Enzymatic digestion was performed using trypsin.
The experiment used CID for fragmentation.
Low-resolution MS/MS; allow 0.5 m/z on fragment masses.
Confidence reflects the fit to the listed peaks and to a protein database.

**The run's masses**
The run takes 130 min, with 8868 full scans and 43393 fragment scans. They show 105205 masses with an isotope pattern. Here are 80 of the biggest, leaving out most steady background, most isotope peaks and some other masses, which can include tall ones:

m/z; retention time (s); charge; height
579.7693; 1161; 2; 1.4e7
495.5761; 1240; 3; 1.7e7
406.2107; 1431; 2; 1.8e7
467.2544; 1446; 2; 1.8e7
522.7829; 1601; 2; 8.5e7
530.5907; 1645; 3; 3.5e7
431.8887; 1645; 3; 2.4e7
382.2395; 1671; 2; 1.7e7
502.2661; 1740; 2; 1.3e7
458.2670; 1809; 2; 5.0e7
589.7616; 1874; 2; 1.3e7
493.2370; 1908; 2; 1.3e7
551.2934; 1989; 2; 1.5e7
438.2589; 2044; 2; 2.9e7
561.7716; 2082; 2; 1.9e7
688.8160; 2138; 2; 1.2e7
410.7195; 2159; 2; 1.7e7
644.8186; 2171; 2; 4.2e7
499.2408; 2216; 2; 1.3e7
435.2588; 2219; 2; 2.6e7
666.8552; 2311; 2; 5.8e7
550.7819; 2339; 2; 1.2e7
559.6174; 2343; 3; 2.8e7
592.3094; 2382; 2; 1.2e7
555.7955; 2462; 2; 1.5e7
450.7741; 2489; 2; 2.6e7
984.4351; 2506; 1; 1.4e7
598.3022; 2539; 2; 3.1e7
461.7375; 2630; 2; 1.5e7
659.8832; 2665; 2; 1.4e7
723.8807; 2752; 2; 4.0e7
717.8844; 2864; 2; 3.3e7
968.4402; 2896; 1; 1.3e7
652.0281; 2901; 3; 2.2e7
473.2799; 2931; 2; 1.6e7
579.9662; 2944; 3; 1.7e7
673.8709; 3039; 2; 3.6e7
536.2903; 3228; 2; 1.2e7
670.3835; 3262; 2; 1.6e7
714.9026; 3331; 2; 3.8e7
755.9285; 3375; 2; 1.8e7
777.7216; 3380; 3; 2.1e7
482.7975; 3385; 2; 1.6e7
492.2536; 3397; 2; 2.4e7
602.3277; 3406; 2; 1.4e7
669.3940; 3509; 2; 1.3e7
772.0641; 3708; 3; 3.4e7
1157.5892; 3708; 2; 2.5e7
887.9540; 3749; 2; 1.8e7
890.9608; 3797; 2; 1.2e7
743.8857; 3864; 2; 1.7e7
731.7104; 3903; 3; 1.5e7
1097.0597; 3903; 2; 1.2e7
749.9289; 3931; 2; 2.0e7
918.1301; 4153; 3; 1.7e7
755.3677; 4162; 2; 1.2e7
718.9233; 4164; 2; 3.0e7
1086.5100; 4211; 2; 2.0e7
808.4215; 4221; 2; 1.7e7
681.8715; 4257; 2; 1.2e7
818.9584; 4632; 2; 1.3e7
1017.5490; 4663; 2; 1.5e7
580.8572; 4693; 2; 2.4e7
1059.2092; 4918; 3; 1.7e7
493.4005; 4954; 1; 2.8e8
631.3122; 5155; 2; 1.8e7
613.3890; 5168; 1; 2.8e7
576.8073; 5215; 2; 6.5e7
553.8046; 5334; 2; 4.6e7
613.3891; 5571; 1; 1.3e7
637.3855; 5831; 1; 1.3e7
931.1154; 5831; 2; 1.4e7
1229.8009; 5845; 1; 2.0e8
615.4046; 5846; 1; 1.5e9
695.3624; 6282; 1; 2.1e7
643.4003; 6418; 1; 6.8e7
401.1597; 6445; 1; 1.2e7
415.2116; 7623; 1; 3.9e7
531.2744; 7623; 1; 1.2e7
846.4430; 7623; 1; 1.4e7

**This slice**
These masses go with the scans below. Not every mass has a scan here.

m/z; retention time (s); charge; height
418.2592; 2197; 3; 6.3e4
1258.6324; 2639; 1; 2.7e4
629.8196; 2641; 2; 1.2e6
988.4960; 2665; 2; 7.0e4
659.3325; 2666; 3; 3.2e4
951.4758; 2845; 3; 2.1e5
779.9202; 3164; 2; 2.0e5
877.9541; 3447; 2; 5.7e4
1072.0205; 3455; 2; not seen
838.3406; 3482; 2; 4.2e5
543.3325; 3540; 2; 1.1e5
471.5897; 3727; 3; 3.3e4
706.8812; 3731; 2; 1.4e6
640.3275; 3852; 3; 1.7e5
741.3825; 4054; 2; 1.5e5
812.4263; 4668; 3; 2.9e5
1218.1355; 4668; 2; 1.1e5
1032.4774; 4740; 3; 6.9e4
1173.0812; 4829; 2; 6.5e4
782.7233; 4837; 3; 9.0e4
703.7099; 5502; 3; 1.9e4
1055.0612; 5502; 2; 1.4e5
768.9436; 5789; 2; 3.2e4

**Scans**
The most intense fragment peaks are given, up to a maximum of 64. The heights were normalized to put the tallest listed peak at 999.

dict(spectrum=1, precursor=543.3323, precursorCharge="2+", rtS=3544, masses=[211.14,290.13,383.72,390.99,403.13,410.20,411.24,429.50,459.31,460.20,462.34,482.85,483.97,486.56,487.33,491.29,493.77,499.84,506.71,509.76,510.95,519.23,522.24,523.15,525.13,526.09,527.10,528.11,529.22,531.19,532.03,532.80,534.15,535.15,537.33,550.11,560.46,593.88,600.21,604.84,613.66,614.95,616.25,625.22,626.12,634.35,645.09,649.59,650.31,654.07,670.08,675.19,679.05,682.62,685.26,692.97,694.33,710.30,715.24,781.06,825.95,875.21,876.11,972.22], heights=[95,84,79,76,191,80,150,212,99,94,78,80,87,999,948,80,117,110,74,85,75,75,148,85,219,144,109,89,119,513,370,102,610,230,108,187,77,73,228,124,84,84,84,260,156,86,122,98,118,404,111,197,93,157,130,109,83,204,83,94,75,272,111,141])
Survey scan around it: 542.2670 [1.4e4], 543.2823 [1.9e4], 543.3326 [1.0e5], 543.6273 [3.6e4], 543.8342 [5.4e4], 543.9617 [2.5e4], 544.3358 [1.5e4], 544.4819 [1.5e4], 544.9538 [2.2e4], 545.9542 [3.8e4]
Fragment ions: no ion series assigned
Peptide: unassigned

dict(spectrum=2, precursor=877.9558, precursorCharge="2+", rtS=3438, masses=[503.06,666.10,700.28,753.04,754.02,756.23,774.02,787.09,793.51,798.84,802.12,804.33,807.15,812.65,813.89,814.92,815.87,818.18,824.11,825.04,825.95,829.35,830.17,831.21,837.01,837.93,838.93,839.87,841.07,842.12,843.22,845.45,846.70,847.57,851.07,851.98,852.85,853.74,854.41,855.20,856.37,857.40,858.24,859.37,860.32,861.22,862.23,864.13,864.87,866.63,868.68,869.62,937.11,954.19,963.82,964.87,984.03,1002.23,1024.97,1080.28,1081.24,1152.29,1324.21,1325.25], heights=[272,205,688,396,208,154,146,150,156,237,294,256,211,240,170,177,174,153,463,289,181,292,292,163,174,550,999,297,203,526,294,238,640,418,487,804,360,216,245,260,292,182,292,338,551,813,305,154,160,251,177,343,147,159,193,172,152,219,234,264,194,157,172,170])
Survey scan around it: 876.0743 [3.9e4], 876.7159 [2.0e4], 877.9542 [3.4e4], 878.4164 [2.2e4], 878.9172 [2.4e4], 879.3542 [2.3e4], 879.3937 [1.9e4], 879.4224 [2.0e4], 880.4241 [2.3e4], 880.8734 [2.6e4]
Fragment ions: 503.06: y4; 666.10: y5; 753.04: y6; 754.02: y6+i; 807.15: y7-NH3; 818.18: b8; 824.11: y7; 825.04: y7+i; 842.12: y15^2; 868.68: p-H2O^2; 869.62: p-NH3^2; 937.11: y8; 1002.23: b10; 1152.29: y10
Peptide: AM[+15.9949]LVTASQLASYDQIK [90%]

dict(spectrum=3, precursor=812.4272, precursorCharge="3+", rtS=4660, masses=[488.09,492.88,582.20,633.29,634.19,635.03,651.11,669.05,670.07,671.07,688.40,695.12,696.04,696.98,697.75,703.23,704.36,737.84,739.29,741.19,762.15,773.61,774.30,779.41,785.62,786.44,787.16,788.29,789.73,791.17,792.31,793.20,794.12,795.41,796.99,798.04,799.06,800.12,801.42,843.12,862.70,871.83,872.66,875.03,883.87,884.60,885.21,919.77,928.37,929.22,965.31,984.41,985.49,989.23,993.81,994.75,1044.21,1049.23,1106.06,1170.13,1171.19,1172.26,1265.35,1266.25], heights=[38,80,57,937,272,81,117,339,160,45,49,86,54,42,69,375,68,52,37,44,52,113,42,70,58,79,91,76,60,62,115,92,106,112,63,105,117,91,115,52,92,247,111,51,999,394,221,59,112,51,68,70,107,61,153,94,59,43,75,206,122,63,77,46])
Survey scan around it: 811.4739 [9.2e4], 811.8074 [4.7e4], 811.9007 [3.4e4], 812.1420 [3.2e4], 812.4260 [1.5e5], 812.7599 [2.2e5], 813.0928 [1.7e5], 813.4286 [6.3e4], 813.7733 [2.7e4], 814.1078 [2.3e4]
Fragment ions: 492.88: y10^2; 633.29: y13^2; 669.05: b6; 670.07: b6+i; 762.15: y15^2; 801.42: y16-H2O^2; 883.87: y17^2
Peptide: SYVVGYFPEQPPSPGSGLLSVVR [90%]

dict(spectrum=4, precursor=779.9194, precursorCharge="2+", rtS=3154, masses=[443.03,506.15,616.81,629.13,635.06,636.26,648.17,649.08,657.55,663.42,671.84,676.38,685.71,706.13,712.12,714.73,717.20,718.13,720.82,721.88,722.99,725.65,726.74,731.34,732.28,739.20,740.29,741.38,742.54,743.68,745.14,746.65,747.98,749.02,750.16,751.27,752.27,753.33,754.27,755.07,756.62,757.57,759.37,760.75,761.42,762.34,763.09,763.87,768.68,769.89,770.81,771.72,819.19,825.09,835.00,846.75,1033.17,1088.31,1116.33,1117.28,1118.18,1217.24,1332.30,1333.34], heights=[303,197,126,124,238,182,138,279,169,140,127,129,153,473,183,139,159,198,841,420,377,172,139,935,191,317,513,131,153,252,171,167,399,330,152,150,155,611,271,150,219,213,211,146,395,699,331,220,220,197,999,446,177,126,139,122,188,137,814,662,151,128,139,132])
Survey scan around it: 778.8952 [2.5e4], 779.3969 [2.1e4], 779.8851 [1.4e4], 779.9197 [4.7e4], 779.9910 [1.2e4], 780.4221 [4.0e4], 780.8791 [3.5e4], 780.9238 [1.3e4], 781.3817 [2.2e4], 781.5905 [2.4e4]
Fragment ions: 443.03: b4; 506.15: y6; 635.06: y7; 706.13: y8; 712.12: a7; 740.29: b7; 741.38: b7+i; 770.81: p-H2O^2; 819.19: y9; 1116.33: y12; 1117.28: y12+i; 1332.30: y14; 1333.34: y14+i
Peptide: ILDTPSLLAEGSASGK [50%]

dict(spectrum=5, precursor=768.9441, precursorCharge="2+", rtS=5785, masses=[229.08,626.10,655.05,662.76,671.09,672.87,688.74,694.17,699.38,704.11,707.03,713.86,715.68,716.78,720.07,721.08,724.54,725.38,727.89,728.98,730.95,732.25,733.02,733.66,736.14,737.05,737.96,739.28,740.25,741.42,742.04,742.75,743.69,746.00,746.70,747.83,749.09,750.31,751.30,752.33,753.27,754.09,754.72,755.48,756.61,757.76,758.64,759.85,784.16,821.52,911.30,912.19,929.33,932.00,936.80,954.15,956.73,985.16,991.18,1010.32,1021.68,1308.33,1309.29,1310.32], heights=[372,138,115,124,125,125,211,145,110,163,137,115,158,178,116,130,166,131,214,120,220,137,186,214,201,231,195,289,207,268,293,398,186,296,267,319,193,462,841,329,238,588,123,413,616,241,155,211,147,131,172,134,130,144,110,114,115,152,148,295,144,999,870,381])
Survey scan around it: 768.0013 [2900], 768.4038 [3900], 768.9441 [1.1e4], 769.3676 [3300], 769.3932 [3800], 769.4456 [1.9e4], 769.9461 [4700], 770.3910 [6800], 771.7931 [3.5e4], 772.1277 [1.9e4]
Fragment ions: no ion series assigned
Peptide: not identified

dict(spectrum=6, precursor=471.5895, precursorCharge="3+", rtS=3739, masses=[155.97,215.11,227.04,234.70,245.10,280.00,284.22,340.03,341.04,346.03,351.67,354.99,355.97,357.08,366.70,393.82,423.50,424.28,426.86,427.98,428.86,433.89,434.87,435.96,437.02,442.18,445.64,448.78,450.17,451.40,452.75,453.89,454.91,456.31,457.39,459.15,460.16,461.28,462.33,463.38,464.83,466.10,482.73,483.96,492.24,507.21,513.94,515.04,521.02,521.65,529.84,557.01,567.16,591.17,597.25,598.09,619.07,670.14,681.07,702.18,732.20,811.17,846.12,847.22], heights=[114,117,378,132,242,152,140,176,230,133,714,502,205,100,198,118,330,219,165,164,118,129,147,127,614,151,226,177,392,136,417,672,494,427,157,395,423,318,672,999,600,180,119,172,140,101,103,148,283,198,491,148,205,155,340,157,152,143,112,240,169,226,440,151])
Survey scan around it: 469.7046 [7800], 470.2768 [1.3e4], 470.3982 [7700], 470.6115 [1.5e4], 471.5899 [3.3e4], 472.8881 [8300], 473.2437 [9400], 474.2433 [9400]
Fragment ions: 155.97: y1; 227.04: y2; 234.70: y4^2; 284.22: y5^2; 341.04: y6^2; 354.99: y3; 366.70: b7^2; 423.50: b8^2; 450.17: y4-H2O; 483.96: y9^2; 529.84: b10^2; 567.16: y5; 619.07: b6; 681.07: y6; 732.20: b7; 846.12: b8; 847.22: b8+i
Peptide: SPYVTALNVLQAH [99%]

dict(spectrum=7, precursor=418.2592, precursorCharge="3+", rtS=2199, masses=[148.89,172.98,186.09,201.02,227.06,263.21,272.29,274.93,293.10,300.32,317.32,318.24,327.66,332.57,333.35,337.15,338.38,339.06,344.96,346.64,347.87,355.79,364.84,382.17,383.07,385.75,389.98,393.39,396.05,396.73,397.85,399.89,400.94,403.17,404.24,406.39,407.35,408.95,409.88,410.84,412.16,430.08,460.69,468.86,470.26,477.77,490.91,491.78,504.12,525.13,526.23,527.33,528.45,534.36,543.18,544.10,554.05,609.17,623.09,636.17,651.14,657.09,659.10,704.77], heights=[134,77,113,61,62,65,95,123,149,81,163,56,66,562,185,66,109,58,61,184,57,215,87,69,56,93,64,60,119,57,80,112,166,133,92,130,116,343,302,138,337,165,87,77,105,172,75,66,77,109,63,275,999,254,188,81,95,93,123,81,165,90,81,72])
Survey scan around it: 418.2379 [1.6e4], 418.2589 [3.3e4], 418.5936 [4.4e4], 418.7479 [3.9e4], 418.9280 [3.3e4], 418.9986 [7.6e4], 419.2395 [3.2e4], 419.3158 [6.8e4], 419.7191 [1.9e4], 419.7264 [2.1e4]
Fragment ions: 172.98: a2; 201.02: b2; 364.84: y7^2; 430.08: y4; 468.86: b9^2; 470.26: y9^2; 504.12: b10^2; 525.13: b5; 543.18: y5; 544.10: y5+i
Peptide: AELPNGKLLAVK [99%]

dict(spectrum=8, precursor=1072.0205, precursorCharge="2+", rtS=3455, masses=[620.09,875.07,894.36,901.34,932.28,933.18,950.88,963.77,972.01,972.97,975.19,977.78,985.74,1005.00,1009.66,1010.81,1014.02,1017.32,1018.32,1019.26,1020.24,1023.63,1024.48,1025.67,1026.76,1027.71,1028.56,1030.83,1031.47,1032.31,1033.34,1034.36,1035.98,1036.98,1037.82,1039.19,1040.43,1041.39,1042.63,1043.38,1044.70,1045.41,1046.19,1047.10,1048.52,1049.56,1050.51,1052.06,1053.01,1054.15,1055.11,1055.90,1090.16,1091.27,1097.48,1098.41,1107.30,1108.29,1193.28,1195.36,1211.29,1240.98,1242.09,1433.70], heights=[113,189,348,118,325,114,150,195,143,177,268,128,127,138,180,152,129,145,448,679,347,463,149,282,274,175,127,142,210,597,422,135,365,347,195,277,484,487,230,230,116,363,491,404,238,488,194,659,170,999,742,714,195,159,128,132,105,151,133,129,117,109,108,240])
Fragment ions: 620.09: y6; 932.28: y10; 933.18: y10+i; 1019.26: y11; 1020.24: y11+i
Peptide: M[+15.9949]TLSEFNTLASGPSASIGSTR [50%]

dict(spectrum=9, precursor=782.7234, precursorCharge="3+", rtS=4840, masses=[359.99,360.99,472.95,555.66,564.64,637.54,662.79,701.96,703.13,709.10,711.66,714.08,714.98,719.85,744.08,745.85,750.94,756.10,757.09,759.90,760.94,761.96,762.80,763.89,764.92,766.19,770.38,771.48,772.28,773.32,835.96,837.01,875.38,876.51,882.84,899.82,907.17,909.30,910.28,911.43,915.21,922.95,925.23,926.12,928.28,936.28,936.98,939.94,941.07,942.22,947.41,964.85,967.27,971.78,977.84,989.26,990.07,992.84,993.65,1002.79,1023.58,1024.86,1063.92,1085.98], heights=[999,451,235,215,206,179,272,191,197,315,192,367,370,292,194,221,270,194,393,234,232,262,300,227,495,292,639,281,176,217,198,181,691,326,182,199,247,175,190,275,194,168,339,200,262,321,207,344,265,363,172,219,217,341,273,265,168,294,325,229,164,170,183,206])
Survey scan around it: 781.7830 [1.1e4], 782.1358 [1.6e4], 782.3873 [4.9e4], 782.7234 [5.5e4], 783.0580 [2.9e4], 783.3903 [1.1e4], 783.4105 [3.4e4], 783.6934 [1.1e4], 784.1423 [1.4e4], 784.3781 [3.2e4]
Fragment ions: 719.85: y12^2; 875.38: y15^2; 936.28: b17^2; 939.94: y16^2; 1085.98: b19^2
Peptide: GYFVEPTIISDVSTSM[+15.9949]QIWR picked at isotope +1 [50%]

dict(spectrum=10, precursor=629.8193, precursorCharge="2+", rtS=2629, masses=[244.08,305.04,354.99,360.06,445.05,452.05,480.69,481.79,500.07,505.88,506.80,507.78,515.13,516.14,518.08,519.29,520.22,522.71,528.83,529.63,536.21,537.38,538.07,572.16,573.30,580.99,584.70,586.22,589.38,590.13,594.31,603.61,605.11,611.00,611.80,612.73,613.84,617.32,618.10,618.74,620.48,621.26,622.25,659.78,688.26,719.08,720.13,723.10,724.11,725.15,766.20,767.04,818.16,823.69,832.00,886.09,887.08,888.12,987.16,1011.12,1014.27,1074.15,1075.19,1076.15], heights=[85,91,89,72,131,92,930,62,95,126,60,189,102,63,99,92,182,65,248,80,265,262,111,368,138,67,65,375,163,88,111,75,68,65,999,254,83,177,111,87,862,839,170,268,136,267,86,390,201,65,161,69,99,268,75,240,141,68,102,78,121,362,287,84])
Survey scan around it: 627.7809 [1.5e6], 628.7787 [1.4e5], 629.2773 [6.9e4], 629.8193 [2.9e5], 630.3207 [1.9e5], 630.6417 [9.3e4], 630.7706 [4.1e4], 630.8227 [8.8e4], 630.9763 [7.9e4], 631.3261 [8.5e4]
Fragment ions: 244.08: a3; 305.04: y3; 354.99: b4-H2O; 452.05: y4; 518.08: b5-H2O; 536.21: b5; 620.48: p-H2O^2; 723.10: y7; 724.11: y7+i; 886.09: y8; 887.08: y8+i; 987.16: y9; 1074.15: y10; 1075.19: y10+i
Peptide: IASTYGDVFSAK [99%]

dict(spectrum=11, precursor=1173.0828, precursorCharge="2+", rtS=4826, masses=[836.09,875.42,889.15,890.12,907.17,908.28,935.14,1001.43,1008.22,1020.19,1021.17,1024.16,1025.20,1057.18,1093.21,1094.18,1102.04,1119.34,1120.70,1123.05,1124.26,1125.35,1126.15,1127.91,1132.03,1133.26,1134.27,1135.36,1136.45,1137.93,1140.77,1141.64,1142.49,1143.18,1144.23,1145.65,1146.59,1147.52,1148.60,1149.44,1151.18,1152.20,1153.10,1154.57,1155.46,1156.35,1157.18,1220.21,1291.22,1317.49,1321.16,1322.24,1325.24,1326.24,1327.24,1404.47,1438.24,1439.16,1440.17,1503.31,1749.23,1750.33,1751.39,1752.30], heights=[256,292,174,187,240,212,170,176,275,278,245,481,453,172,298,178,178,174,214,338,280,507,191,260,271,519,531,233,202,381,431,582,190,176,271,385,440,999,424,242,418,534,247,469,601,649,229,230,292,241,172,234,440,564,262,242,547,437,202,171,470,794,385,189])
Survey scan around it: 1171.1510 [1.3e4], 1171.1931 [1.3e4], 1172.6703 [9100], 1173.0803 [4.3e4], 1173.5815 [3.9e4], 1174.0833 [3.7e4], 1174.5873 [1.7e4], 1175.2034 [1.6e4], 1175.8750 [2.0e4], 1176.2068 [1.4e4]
Fragment ions: 836.09: y6; 875.42: y15^2; 889.15: b8-H2O; 907.17: b8; 1020.19: b9; 1024.16: y8; 1144.23: y19^2; 1220.21: y10-H2O; 1325.24: y11; 1438.24: y12; 1439.16: y12+i
Peptide: GYFVEPTIISDVSTSM[+15.9949]QIWR [90%]

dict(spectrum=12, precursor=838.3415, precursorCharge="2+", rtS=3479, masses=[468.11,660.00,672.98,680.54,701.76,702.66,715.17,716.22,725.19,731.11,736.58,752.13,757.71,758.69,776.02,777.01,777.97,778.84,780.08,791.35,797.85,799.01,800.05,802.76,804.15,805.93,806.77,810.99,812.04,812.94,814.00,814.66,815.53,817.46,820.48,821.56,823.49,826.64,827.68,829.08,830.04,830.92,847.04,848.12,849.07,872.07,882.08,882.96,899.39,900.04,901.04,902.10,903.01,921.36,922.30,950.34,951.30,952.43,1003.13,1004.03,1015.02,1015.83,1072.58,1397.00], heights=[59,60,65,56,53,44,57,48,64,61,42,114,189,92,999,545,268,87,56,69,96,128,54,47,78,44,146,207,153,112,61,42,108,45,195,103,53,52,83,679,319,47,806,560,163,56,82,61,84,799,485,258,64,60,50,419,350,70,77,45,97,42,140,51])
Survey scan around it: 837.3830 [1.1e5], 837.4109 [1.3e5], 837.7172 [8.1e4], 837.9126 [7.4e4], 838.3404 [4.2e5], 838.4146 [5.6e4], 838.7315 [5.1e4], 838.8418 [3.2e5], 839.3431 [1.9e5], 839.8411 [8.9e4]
Fragment ions: 672.98: b5; 776.02: y7; 777.01: y7+i; 810.99: b7-H2O; 847.04: y8; 848.12: y8+i; 872.07: a8; 882.08: b8-H2O; 900.04: b8; 901.04: b8+i; 1003.13: y10; 1004.03: y10+i
Peptide: YC[+57.0215]SDFGVAPGDNLTC[+57.0215] [90%]

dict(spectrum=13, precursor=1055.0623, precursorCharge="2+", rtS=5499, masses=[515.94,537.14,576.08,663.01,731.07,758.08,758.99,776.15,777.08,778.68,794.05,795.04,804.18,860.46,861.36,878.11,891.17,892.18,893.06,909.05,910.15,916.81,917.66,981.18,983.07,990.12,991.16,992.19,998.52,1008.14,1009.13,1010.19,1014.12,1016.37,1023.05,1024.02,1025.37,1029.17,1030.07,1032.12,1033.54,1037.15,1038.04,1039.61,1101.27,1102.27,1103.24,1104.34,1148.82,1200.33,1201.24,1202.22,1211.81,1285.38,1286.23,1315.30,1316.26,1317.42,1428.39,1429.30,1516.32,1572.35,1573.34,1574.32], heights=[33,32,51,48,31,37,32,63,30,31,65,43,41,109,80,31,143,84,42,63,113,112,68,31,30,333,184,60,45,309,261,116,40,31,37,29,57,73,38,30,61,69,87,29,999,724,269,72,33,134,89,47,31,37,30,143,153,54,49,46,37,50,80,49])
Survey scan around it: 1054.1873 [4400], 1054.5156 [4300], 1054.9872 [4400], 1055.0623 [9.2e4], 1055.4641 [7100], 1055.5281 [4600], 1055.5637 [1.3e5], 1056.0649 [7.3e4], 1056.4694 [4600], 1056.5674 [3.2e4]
Fragment ions: 576.08: b5-H2O; 663.01: b6-H2O; 758.08: y14^2; 776.15: b7-H2O; 794.05: b7; 795.04: b7+i; 804.18: y7; 860.46: y16^2; 891.17: y8; 892.18: y8+i; 909.05: b8; 916.81: y17^2; 990.12: y18^2 or b9-H2O; 1008.14: b9; 1101.27: y10; 1102.27: y10+i; 1200.33: y11; 1201.24: y11+i; 1315.30: y12; 1428.39: y13; 1429.30: y13+i
Peptide: EFLFGSLDVPLSNLETSLK [99%]

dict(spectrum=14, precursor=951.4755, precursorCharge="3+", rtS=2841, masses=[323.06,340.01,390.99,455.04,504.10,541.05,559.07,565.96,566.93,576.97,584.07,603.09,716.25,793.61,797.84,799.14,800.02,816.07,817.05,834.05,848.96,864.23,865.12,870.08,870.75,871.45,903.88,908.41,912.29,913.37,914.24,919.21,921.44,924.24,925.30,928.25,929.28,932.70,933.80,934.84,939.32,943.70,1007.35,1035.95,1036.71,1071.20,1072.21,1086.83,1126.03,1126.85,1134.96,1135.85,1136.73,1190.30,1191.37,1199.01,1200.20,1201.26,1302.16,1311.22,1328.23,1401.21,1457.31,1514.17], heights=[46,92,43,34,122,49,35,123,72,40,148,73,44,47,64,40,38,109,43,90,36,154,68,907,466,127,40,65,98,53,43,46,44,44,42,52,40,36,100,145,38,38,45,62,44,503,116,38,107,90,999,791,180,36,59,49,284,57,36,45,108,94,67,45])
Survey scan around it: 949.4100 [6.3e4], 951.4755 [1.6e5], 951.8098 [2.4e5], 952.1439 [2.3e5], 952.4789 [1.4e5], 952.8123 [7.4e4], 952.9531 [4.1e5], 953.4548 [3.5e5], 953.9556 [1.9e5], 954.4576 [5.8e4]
Fragment ions: 584.07: b5; 864.23: y24-H2O^3; 870.08: y24^3; 912.29: a9; 1035.95: y19^2; 1086.83: y20^2; 1126.03: b21-H2O^2 or y21-H2O^2; 1134.96: b21^2 or y21^2
Peptide: EDPNQPTGTSLQNC[+57.0215]QIVSSPDLKPVK [90%]

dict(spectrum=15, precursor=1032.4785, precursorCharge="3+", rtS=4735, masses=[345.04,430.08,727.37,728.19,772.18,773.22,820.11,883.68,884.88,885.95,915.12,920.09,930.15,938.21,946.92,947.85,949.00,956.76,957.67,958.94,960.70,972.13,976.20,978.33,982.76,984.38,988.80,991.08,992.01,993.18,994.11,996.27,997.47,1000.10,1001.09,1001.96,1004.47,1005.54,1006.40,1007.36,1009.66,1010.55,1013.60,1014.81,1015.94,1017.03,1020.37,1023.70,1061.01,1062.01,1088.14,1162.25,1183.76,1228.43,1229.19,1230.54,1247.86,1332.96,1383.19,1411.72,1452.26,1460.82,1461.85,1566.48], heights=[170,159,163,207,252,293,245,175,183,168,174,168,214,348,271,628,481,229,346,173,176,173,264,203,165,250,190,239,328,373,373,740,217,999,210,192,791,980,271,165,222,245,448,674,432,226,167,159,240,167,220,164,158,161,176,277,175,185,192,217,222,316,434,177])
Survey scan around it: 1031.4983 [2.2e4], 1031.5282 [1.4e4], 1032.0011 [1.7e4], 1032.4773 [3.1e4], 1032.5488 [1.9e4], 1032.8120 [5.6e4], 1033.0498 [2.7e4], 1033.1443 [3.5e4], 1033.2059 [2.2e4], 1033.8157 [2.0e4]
Fragment ions: 345.04: y3; 728.19: y14^2; 772.18: b7-H2O or y8; 820.11: y16^2; 947.85: y18^2; 984.38: y10-H2O; 1004.47: y19^2; 1061.01: y20^2; 1332.96: y25^2; 1411.72: b27^2; 1452.26: b28-H2O^2
Peptide: TDLTDDENALLQQALAM[+15.9949]SM[+15.9949]DDPASTAAVR [90%]

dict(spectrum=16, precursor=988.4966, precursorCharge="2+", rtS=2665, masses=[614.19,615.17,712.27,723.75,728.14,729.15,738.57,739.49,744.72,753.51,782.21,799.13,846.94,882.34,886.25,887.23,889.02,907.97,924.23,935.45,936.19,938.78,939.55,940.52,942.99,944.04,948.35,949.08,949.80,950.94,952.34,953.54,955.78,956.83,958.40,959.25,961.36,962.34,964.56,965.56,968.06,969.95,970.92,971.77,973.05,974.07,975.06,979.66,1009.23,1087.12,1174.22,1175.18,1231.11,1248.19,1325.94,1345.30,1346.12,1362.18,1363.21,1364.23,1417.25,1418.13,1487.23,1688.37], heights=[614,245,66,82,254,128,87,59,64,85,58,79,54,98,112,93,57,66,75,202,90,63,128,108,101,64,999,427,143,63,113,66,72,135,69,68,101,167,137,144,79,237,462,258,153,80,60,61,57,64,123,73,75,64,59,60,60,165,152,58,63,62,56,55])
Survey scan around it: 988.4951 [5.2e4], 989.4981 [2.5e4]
Fragment ions: 614.19: y5; 615.17: y5+i; 728.14: y6; 729.15: y6+i; 799.13: y7; 882.34: y16^2; 886.25: y8; 889.02: b8; 973.05: y9; 974.07: y9+i; 1087.12: y10; 1174.22: y11; 1175.18: y11+i; 1248.19: b12; 1345.30: b13-NH3; 1346.12: b13-NH3+i; 1362.18: b13; 1363.21: b13+i; 1688.37: b16
Peptide: LVAEFNQSNSSANPTQLR [95%]

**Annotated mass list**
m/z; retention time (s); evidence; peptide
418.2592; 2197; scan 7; AELPNGKLLAVK
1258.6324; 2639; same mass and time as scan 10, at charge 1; IASTYGDVFSAK
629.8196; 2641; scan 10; IASTYGDVFSAK
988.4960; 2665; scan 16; LVAEFNQSNSSANPTQLR
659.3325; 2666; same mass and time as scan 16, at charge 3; LVAEFNQSNSSANPTQLR
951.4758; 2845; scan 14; EDPNQPTGTSLQNC[+57.0215]QIVSSPDLKPVK
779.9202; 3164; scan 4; ILDTPSLLAEGSASGK (uncertain)
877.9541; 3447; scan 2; AM[+15.9949]LVTASQLASYDQIK
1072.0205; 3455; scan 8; M[+15.9949]TLSEFNTLASGPSASIGSTR (uncertain)
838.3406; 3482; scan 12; YC[+57.0215]SDFGVAPGDNLTC[+57.0215]
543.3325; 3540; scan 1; unassigned
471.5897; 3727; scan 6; SPYVTALNVLQAH
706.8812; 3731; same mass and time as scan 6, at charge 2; SPYVTALNVLQAH
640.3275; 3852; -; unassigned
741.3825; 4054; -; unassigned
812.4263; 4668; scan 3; SYVVGYFPEQPPSPGSGLLSVVR
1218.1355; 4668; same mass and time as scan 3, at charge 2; SYVVGYFPEQPPSPGSGLLSVVR
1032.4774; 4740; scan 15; TDLTDDENALLQQALAM[+15.9949]SM[+15.9949]DDPASTAAVR
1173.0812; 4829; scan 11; GYFVEPTIISDVSTSM[+15.9949]QIWR
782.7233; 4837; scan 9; GYFVEPTIISDVSTSM[+15.9949]QIWR picked at isotope +1 (uncertain)
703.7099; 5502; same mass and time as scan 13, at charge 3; EFLFGSLDVPLSNLETSLK
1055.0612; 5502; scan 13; EFLFGSLDVPLSNLETSLK
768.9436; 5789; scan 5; unassigned